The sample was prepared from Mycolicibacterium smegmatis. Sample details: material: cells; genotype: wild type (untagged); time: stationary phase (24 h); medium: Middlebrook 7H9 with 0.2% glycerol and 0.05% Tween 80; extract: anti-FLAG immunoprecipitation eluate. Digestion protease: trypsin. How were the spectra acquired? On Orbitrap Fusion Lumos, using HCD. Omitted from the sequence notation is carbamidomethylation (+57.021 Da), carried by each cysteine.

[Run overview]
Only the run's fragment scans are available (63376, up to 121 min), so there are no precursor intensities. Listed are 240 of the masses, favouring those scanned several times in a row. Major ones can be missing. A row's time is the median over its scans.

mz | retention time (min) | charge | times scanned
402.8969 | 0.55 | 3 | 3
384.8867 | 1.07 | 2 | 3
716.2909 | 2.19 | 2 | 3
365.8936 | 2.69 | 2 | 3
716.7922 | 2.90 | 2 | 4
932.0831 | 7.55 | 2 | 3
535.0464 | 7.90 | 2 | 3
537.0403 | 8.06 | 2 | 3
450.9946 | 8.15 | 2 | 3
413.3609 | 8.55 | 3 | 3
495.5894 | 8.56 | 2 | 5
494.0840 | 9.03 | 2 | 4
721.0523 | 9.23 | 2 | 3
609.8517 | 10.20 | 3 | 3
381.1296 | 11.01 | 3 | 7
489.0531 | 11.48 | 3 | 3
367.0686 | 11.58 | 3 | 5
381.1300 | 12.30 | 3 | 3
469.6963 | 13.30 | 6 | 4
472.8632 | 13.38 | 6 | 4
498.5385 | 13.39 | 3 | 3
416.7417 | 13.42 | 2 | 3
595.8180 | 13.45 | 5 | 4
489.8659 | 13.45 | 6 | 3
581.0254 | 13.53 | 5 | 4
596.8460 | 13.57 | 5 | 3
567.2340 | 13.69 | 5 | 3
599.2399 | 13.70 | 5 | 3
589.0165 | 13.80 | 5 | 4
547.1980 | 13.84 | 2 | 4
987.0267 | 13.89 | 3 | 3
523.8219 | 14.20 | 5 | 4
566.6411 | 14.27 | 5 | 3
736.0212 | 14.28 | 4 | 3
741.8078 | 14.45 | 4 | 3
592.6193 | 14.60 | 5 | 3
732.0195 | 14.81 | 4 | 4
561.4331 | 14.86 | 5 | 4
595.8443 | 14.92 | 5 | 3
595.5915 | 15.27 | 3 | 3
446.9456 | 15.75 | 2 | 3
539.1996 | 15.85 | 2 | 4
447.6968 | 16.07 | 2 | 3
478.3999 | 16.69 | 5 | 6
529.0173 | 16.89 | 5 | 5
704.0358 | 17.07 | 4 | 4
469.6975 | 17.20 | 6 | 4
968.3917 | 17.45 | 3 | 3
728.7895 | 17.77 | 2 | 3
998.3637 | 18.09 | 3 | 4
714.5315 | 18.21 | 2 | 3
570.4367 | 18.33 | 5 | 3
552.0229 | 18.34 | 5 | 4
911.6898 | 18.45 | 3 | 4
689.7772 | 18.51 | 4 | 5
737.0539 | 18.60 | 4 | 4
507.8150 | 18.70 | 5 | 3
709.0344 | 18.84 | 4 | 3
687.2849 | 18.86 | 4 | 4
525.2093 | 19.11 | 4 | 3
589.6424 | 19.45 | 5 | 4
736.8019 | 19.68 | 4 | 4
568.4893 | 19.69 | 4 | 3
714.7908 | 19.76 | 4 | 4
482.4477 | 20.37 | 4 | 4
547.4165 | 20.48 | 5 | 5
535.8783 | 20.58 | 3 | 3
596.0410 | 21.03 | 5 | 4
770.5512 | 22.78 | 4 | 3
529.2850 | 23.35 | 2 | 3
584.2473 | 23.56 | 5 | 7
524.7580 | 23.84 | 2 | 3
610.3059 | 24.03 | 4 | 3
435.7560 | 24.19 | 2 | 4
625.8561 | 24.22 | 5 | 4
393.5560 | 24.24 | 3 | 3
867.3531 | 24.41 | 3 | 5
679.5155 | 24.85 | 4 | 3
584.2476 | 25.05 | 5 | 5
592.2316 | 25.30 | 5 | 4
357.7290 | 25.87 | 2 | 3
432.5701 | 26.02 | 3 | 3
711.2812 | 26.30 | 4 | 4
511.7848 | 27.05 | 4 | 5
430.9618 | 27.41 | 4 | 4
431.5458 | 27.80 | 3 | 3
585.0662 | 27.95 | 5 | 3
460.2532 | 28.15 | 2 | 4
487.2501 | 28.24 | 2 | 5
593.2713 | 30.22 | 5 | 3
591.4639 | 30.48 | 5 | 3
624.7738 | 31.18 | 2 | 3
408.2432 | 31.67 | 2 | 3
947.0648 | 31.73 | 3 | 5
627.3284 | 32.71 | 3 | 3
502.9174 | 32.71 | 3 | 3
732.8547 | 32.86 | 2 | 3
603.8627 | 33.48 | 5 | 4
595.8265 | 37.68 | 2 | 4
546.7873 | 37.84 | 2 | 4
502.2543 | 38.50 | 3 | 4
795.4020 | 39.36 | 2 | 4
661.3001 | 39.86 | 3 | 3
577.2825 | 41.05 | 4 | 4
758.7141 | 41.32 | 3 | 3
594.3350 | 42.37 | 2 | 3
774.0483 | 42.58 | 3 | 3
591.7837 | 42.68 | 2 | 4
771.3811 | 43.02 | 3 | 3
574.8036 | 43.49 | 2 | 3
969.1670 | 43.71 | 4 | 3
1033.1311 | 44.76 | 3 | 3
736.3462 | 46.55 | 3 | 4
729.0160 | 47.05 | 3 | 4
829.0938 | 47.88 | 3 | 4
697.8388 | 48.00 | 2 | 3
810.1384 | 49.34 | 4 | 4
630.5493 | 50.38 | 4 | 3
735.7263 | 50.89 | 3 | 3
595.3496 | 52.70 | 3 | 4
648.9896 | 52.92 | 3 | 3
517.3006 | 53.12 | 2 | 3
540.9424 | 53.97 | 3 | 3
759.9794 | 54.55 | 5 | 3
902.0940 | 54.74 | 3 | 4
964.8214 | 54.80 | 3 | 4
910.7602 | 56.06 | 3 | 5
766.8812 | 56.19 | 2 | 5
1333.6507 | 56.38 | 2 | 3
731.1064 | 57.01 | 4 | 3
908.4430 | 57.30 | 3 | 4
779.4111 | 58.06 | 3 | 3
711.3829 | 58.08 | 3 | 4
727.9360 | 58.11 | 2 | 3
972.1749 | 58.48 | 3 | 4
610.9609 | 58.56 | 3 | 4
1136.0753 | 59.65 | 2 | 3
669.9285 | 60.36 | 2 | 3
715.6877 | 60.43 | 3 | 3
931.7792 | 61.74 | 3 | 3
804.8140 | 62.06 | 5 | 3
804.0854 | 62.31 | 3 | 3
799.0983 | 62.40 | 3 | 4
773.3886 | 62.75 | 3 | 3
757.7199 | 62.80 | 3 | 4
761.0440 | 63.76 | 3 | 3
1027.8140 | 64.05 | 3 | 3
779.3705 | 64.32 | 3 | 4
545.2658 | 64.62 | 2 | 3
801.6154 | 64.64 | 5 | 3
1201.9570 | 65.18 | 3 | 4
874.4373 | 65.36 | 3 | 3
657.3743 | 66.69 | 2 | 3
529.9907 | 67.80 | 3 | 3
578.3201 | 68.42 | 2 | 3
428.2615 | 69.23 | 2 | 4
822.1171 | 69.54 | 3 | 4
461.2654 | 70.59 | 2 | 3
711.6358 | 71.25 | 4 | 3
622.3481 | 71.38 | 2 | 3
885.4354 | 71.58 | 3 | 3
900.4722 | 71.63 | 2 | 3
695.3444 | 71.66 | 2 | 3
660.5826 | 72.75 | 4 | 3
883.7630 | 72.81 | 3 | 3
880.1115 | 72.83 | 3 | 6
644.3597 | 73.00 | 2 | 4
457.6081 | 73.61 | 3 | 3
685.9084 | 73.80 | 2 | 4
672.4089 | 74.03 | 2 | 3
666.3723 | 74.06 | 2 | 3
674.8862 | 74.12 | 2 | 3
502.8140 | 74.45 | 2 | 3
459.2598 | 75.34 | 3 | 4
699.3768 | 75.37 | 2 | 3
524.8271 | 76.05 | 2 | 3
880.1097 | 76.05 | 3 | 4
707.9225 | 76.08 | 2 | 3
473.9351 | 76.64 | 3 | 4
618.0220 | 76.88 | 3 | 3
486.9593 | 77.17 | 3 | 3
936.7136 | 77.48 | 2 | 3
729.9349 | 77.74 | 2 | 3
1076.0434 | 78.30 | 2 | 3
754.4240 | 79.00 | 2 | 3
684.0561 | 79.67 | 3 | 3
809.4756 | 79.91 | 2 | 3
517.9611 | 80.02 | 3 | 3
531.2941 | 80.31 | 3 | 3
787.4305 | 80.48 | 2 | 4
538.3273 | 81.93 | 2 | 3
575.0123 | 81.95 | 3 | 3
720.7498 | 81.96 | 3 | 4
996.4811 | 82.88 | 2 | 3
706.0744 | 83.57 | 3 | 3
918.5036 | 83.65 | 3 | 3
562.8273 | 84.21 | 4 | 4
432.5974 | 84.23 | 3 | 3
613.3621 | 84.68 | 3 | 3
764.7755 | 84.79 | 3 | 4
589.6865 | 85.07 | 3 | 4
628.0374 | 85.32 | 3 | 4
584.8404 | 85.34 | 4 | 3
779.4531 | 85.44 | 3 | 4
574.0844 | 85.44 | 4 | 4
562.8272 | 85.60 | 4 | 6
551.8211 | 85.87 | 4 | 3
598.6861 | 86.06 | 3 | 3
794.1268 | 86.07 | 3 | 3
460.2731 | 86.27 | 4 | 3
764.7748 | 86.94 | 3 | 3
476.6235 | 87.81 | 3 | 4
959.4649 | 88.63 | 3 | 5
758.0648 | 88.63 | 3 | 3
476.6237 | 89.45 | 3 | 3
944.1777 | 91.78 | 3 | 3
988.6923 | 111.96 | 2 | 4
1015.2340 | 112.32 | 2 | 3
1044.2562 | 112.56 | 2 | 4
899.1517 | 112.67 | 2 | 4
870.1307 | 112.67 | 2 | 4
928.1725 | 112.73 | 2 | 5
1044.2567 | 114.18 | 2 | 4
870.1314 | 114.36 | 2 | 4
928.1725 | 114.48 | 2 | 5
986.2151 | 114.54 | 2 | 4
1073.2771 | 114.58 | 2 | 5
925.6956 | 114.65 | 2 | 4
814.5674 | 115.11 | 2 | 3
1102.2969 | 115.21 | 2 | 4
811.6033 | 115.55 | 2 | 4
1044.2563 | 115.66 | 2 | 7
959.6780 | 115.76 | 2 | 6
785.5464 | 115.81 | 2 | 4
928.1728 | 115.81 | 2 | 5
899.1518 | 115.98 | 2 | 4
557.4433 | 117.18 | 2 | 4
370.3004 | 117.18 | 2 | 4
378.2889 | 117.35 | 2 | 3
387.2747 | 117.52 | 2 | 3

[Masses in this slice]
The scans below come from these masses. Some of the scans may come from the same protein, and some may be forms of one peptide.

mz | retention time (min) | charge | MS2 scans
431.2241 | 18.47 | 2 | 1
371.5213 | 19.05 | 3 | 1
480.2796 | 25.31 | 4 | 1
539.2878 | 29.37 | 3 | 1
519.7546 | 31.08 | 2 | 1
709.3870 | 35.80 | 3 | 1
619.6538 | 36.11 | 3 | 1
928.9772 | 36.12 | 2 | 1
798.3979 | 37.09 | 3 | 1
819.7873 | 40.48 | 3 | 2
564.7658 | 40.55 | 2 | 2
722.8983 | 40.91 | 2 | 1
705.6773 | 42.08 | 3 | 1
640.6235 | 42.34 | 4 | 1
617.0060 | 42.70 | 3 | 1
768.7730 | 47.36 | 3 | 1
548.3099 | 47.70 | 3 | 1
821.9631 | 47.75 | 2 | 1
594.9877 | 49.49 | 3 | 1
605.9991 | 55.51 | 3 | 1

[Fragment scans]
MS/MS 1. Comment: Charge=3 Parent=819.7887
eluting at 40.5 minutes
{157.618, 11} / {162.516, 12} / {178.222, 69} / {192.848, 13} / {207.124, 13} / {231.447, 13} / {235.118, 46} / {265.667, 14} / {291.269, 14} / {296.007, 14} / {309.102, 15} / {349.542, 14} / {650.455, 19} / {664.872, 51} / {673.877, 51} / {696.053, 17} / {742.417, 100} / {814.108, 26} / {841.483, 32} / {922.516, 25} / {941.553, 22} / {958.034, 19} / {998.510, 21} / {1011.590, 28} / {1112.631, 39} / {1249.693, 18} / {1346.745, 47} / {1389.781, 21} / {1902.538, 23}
Call: [Acetyl]-STPSKAPTVSIPHTAVVPAAGLGTR (confidence 0.90)
Protein: UTP--glucose-1-phosphate uridylyltransferase (galU, I7G7R7)
Matched peaks: internal PH-CO 207.124; internal PH 235.118; y14-H2O^2+ 664.872; y14^2+ 673.877; y8 742.417; precursor-NH3^3+ 814.108; y9 841.483; y19^2+ 922.516; y20^2+ 958.034; b10 998.510; y11 1011.590; y12 1112.631; y13 1249.693; y14 1346.745

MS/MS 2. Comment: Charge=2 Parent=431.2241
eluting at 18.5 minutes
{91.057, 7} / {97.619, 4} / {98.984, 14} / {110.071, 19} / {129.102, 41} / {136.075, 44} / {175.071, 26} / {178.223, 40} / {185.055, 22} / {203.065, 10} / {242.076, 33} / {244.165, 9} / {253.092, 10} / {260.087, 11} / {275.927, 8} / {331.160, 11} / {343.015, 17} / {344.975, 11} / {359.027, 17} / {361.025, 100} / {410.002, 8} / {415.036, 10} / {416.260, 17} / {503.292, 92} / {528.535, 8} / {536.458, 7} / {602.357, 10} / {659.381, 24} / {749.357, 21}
Call: DSGVSGLAR (confidence 0.99)
Protein: ESX-1 secretion system protein EccE1 (eccE1, A0QNL0)
Matched peaks: a2 175.071; b2-H2O 185.055; b2 203.065; b3-H2O 242.076; b3 260.087; internal SGVS 331.160; y4 416.260; y5 503.292; y6 602.357; y7 659.381

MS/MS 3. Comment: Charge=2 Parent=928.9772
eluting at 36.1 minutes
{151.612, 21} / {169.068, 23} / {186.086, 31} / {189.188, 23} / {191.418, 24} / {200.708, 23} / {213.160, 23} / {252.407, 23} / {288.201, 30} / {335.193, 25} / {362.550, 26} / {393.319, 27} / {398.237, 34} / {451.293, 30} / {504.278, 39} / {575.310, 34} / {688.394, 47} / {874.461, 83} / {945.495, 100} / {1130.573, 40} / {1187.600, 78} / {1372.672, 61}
Call: VLNASGQGGQAGEIASELR (confidence 0.99)
Protein: LytR/CpsA/Psr regulator C-terminal domain-containing protein (MSMEI_2693, I7G7C8)
Matched peaks: internal NA 186.086; b2 213.160; y2 288.201; b4 398.237; y4 504.278; y5 575.310; y6 688.394; y8 874.461; y9 945.495; y11 1130.573; y12 1187.600; y14 1372.672

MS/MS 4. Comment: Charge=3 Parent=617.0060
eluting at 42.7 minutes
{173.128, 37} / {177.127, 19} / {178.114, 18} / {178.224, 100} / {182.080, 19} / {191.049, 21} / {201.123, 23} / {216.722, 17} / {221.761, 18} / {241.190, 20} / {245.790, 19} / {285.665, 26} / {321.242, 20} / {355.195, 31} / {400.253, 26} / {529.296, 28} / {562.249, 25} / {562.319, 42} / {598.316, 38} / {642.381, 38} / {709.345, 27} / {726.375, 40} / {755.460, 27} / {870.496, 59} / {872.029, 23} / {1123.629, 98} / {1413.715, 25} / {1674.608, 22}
Call: no confident match

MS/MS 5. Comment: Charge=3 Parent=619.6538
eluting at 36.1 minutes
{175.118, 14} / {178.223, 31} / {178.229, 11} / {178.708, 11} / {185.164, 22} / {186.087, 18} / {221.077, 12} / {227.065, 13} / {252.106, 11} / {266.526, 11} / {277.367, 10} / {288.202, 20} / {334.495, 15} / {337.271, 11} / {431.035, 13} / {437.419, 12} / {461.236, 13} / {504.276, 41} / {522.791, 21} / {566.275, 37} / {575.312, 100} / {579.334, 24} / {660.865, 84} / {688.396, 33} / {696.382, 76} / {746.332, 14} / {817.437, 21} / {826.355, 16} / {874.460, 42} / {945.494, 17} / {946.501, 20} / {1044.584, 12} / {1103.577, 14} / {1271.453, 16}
The same neutral mass as scan 3, at another charge and at about the same time. Shared peaks include that scan's y2, y4, y5, y6, y8 and y9.
Call: VLNASGQGGQAGEIASELR (confidence 0.90)
Protein: LytR/CpsA/Psr regulator C-terminal domain-containing protein (MSMEI_2693, I7G7C8)
Matched peaks: y1 175.118; a2 185.164; y2 288.202; y4 504.276; y5 575.312; y6 688.396; y7 817.437; y8 874.460; y9 945.494; y9 13C 946.501

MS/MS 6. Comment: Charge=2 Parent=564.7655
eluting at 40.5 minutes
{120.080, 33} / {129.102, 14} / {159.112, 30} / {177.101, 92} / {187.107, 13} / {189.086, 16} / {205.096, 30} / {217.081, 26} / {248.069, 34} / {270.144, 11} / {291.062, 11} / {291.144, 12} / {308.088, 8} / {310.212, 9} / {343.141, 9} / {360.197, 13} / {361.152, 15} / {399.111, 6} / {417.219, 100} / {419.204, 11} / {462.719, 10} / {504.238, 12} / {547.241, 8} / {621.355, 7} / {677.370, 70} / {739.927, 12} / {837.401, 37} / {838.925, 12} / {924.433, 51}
Call: GFSCLFGGQR (confidence 0.99)
Protein: ESX-1 secretion system protein EccE1 (eccE1, A0QNL0)
Matched peaks: F immonium 120.080; a2 177.101; b2 205.096; internal SC 248.069; internal SCL-H2O 343.141; y3 360.197; internal SCL 361.152; y4 417.219; y7^2+ 419.204; y8^2+ 462.719; y6 677.370; y7 837.401; y8 924.433

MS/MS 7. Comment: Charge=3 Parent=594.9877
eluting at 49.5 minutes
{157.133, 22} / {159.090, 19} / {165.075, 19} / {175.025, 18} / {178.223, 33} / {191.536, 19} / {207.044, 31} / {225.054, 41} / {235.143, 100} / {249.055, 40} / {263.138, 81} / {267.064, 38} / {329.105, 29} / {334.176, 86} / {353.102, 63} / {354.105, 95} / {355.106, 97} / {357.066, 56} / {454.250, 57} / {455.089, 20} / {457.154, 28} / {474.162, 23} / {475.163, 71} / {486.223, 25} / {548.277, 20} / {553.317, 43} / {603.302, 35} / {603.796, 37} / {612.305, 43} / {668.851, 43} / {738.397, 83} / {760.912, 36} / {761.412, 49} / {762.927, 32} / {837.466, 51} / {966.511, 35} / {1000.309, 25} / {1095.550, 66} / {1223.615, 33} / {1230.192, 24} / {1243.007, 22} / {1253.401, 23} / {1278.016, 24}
Call: VYALLQEEVNAVAHAR (confidence 0.99)
Protein: Integral membrane protein (MSMEI_3747, I7FFI3)
Matched peaks: a2 235.143; b2 263.138; b3 334.176; y4 454.250; y10^2+ 548.277; y5 553.317; y11-H2O^2+ 603.302; y11-NH3^2+ 603.796; y11^2+ 612.305; y12^2+ 668.851; y7 738.397; y14^2+ 760.912; y14^2+ 13C 761.412; y8 837.466; y9 966.511; y10 1095.550; y11 1223.615

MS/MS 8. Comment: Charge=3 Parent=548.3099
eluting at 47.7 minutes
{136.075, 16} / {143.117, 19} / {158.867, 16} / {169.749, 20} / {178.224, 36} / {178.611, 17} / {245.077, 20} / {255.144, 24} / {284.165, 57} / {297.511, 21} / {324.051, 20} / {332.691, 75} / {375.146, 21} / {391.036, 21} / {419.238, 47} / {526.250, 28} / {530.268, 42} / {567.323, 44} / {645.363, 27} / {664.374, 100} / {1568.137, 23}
Call: IGLAPALDEVPPPTPR (confidence 0.60)
Protein: NAD(P)H nitroreductase acg (MSMEI_5108, I7G751), if the peptide is right
Matched peaks: a2 143.117; internal DE 245.077; y2-NH3 255.144; y5^2+ 284.165; y6^2+ 332.691; internal PALDE 526.250; y5 567.323; y6 664.374

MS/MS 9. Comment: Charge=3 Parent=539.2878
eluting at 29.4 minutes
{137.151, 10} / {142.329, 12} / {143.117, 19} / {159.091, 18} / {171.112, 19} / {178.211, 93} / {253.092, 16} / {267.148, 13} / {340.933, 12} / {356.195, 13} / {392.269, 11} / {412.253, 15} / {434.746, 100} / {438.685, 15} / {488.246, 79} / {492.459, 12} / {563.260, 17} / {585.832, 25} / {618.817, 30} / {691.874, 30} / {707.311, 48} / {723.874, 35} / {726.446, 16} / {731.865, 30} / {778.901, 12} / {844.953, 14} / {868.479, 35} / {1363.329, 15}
Call: not identified

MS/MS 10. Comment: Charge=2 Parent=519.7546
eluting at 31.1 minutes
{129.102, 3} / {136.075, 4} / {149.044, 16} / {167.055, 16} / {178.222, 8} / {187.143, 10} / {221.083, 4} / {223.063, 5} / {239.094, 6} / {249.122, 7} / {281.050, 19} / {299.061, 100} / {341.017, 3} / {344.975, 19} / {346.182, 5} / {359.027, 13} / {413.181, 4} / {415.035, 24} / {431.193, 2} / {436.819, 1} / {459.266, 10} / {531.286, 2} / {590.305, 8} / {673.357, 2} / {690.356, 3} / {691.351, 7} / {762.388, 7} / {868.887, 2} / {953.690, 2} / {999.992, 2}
Call: EFATMINGR (confidence 0.99)
Protein: ESX-1 secretion system protein EccE1 (eccE1, A0QNL0)
Matched peaks: a2 249.122; y3 346.182; b4-H2O 431.193; y4 459.266; y5 590.305; y6 691.351; y7 762.388

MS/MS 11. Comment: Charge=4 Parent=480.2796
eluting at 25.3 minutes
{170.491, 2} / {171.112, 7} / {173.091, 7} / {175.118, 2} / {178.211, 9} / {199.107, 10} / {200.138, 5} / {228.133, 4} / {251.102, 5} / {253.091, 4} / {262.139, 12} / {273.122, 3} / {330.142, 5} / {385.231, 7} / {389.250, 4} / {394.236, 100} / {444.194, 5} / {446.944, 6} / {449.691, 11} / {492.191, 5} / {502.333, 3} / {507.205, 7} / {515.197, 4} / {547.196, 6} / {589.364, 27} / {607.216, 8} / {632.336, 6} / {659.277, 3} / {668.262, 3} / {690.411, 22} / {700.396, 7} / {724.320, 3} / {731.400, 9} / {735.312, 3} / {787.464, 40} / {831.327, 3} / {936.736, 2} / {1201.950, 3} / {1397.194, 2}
Call: unknown

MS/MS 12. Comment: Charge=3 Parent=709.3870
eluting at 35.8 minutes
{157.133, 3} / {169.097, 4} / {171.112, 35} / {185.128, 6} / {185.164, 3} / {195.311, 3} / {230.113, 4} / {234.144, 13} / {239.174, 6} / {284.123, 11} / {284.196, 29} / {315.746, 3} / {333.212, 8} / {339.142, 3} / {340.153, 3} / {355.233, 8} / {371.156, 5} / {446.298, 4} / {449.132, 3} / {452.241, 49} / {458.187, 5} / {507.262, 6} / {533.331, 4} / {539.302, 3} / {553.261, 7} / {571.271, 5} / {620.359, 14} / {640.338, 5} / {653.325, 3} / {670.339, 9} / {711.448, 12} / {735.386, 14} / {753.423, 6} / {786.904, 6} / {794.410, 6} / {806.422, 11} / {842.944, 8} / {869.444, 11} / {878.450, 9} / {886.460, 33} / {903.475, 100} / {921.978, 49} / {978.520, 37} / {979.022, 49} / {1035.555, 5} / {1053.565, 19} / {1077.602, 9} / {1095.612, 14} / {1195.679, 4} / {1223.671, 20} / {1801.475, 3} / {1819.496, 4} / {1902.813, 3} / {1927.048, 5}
Call: AVLASLRPDATQPADSSLVSK (confidence 0.99)
Protein: LytR/CpsA/Psr regulator C-terminal domain-containing protein (MSMEI_2693, I7G7C8)
Matched peaks: internal LA-CO 157.133; internal PA 169.097; b2 171.112; internal LA 185.128; internal TQ 230.113; y2 234.144; internal PDA 284.123; b3 284.196; y3 333.212; b4 355.233; internal PADS 371.156; y4 446.298; y9^2+ 452.241; internal PADSS 458.187; y10-H2O^2+ 507.262; y5 533.331; b11-H2O^2+ 539.302; internal PADSSL 571.271; y6 620.359; b7 711.448; y7 735.386; y8 806.422; y16^2+ 842.944; y17^2+ 886.460; y9 903.475; y18^2+ 921.978; y19^2+ 978.520; y19^2+ 13C 979.022; b11-H2O 1077.602; b11 1095.612; a12 1195.679; b12 1223.671

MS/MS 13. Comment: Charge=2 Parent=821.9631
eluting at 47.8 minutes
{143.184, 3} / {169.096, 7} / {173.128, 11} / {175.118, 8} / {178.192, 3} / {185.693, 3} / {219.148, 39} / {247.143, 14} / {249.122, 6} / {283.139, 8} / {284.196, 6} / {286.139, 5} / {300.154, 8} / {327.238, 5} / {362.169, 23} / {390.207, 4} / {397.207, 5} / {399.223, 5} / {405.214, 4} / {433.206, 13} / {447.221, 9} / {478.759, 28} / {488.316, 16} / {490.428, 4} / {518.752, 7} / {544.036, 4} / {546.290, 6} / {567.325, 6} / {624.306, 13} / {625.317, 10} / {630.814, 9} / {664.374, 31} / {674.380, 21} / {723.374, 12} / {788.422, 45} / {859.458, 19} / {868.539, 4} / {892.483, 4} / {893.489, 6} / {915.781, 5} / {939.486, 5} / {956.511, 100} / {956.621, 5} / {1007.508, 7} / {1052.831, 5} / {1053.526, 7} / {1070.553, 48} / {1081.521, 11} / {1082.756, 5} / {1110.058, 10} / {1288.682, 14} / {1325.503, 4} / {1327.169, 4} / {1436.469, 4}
Call: IGLAPALDEVPPPTPR (confidence 0.90)
Protein: NAD(P)H nitroreductase acg (MSMEI_5108, I7G751)
Matched peaks: y1 175.118; b3 284.196; y5 567.325; y6 664.374; y8 892.483; y9 1007.508; y12 1288.682

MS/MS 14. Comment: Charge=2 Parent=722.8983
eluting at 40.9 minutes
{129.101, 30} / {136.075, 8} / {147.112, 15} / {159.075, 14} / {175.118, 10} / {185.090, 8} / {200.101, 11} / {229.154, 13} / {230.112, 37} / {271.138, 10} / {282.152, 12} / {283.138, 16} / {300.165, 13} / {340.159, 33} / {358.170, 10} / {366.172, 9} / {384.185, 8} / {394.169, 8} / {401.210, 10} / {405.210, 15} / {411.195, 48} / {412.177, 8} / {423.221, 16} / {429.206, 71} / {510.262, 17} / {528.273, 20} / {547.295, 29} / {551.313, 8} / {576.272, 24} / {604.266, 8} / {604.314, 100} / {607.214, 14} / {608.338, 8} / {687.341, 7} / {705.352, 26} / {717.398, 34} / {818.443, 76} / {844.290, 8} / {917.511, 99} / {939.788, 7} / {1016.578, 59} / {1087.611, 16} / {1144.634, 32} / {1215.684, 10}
Call: SAAAGAVVTLGPQFR (confidence 0.99)
Protein: ESX-1 secretion system protein EccE1 (eccE1, A0QNL0)
Matched peaks: b2 159.075; y1 175.118; internal AAG 200.101; b3 230.112; internal AAAG 271.138; b4-H2O 283.138; b5-H2O 340.159; b5 358.170; y7-NH3^2+ 401.210; b6-H2O 411.195; b6 429.206; b7-H2O 510.262; b7 528.273; y4 547.295; y5 604.314; y12^2+ 608.338; y6 717.398; y7 818.443; y8 917.511; y9 1016.578; y10 1087.611; y11 1144.634; y12 1215.684

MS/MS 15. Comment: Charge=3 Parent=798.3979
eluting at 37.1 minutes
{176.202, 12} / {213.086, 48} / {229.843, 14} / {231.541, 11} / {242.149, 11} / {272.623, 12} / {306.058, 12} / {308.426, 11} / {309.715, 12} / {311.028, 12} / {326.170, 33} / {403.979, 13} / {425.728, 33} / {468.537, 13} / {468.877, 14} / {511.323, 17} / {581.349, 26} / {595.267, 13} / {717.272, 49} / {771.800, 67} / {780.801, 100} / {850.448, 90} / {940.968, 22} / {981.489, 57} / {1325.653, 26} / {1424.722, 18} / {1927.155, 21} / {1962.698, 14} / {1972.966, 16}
Call: STPDIASEPAVGSTVMPGDHVAVR (confidence 0.60)
Protein: ESX-1 secretion system protein EccE1 (eccE1, A0QNL0), if the peptide is right
Matched peaks: internal PDI 326.170; y8^2+ 425.728; y5 581.349; y8 850.448; y9 981.489; y13 1325.653; y14 1424.722

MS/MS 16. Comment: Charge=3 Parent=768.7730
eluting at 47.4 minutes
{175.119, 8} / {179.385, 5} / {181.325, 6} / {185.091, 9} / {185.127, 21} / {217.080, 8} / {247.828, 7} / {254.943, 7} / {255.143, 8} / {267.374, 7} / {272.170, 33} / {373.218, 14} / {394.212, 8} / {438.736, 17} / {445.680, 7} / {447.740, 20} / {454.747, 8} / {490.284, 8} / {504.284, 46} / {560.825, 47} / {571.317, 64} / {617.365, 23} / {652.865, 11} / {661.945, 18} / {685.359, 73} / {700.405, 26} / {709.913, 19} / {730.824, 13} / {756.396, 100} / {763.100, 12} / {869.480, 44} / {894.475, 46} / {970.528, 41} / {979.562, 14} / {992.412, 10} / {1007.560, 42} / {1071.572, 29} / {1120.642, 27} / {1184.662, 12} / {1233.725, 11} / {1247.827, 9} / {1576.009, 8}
Call: VRPGAAPSSAILLTTLANPTTPR (confidence 0.99)
Protein: ESX-1 secretion system protein EccE1 (eccE1, A0QNL0)
Matched peaks: y1 175.119; internal PS 185.091; internal AI 185.127; y2-NH3 255.143; y2 272.170; y3 373.218; b10-H2O^2+ 438.736; b10^2+ 447.740; b11^2+ 504.284; b12^2+ 560.825; y5 571.317; b13^2+ 617.365; y6 685.359; y7 756.396; precursor-NH3^3+ 763.100; y8 869.480; b10 894.475; y9 970.528; a11 979.562; b11 1007.560; y10 1071.572; b12 1120.642; y11 1184.662; b13 1233.725

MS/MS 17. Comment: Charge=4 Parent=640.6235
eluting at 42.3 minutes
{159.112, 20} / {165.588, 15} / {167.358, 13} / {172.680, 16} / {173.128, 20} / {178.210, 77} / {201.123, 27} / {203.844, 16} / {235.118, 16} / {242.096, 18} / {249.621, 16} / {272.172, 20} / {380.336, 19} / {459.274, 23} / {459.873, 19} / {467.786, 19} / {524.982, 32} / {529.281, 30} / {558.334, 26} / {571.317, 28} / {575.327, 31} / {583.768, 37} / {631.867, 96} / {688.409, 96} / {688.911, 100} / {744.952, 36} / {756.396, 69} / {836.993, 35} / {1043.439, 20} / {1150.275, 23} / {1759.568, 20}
Compared with scan 16, this peptide measures about 255.17 Da heavier. The peaks in common include that scan's y2, y5 and y7. Shifted by that mass, divided by the ion's charge: that scan's b10^2+ to 575.327 (b12^2+ here), b11^2+ to 631.867 (b13^2+ here), b12^2+ to 688.409 (b14^2+ here), b13^2+ to 744.952 (b15^2+ here).
Call: VRVRPGAAPSSAILLTTLANPTTPR (confidence 0.90)
Protein: ESX-1 secretion system protein EccE1 (eccE1, A0QNL0)
Matched peaks: y2 272.172; b14^3+ 459.274; y5 571.317; b12^2+ 575.327; b13^2+ 631.867; b14^2+ 688.409; b14^2+ 13C 688.911; b15^2+ 744.952; y7 756.396; b17-H2O^2+ 836.993

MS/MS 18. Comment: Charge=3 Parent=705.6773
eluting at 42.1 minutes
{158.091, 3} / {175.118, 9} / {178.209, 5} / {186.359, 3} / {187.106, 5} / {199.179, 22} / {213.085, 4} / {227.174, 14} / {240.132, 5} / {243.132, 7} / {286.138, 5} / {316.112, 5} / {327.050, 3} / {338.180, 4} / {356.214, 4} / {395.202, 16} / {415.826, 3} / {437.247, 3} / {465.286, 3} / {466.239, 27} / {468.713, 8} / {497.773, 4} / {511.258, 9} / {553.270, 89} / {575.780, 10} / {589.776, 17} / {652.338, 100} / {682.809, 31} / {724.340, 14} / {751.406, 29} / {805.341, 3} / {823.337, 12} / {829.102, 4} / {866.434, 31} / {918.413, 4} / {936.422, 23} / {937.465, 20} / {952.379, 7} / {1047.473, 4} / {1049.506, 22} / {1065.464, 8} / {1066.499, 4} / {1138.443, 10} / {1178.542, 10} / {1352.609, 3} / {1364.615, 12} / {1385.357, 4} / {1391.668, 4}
Call: LLEAHCPDLEADVVSAGYR (confidence 0.99)
Protein: ESX-1 secretion system protein EccE1 (eccE1, A0QNL0)
Matched peaks: y1-NH3 158.091; y1 175.118; internal VS 187.106; a2 199.179; internal PD 213.085; b2 227.174; internal LE 243.132; internal ADV 286.138; internal EAD 316.112; y2 338.180; b3 356.214; y3 395.202; y4 466.239; b8^2+ 468.713; y5 553.270; b10^2+ 589.776; y6 652.338; b12^2+ 682.809; b6 724.340; y7 751.406; y8 866.434; b8-H2O 918.413; b8 936.422; y9 937.465; b9 1049.506; y10 1066.499; b10 1178.542; b12 1364.615; y13 1391.668

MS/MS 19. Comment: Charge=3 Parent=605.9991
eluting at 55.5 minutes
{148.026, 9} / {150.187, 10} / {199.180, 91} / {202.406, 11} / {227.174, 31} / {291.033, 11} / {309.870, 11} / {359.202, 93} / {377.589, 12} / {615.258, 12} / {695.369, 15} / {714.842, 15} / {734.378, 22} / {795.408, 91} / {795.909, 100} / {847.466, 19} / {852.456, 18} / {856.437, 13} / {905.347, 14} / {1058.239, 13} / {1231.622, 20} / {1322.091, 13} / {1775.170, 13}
Call: LIAEDGELKLFLDPSR (confidence 0.90)
Protein: NAD(P)H nitroreductase acg (MSMEI_5108, I7G751)
Matched peaks: a2 199.180; b2 227.174; y3 359.202; y12^2+ 695.369; y6 734.378; y14^2+ 795.408; y14^2+ 13C 795.909; y7 847.466

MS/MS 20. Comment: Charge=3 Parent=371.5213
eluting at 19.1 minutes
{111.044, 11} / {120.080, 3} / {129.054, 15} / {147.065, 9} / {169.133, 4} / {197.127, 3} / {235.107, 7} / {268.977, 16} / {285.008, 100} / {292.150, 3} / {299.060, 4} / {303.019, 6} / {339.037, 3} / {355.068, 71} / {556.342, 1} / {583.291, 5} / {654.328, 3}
Call: DFPVAPHSSR (confidence 0.60)
Protein: NAD(P)H nitroreductase acg (MSMEI_5108, I7G751), if the peptide is right
Matched peaks: F immonium 120.080; a2 235.107; y5^2+ 292.150; y5 583.291; y6 654.328

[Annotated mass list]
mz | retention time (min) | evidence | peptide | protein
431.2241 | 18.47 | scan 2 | DSGVSGLAR | eccE1
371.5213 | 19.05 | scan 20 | DFPVAPHSSR (uncertain) | NAD(P)H nitroreductase acg (I7G751), if the peptide is right
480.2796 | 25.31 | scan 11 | no label | -
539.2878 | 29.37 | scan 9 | no label | -
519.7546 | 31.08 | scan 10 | EFATMINGR | eccE1
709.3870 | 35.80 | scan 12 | AVLASLRPDATQPADSSLVSK | LytR/CpsA/Psr regulator C-terminal domain-containing protein (I7G7C8)
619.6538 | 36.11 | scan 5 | VLNASGQGGQAGEIASELR | LytR/CpsA/Psr regulator C-terminal domain-containing protein (I7G7C8)
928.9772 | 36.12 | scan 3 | VLNASGQGGQAGEIASELR | LytR/CpsA/Psr regulator C-terminal domain-containing protein (I7G7C8)
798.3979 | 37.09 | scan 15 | STPDIASEPAVGSTVMPGDHVAVR (uncertain) | eccE1, if the peptide is right
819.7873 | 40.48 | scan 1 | [Acetyl]-STPSKAPTVSIPHTAVVPAAGLGTR | galU
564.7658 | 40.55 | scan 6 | GFSCLFGGQR | eccE1
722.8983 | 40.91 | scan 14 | SAAAGAVVTLGPQFR | eccE1
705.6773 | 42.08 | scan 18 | LLEAHCPDLEADVVSAGYR | eccE1
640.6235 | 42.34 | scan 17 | VRVRPGAAPSSAILLTTLANPTTPR | eccE1
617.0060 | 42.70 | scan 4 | no label | -
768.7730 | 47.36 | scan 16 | VRPGAAPSSAILLTTLANPTTPR | eccE1
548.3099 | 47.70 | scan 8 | IGLAPALDEVPPPTPR (uncertain) | NAD(P)H nitroreductase acg (I7G751), if the peptide is right
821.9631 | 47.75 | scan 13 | IGLAPALDEVPPPTPR | NAD(P)H nitroreductase acg (I7G751)
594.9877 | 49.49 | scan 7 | VYALLQEEVNAVAHAR | Integral membrane protein (I7FFI3)
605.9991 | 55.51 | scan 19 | LIAEDGELKLFLDPSR | NAD(P)H nitroreductase acg (I7G751)

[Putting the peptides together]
- Scans 2, 6, 10, 14, 16, 17 and 18: 7 peptides of ESX-1 secretion system protein EccE1 (eccE1, A0QNL0). These scans cover residues 139-157, 204-212, 288-322 and 382-405 of its 464 residues. Scan 15 may belong here too.
- Scans 3, 5 and 12: 2 peptides of LytR/CpsA/Psr regulator C-terminal domain-containing protein (MSMEI_2693, I7G7C8). These scans cover residues 95-113 and 190-210 of its 216 residues.
- Scans 13 and 19: 2 peptides of NAD(P)H nitroreductase acg (MSMEI_5108, I7G751). These scans cover residues 32-47 and 301-316 of its 329 residues. Scans 8 and 20 may belong here too.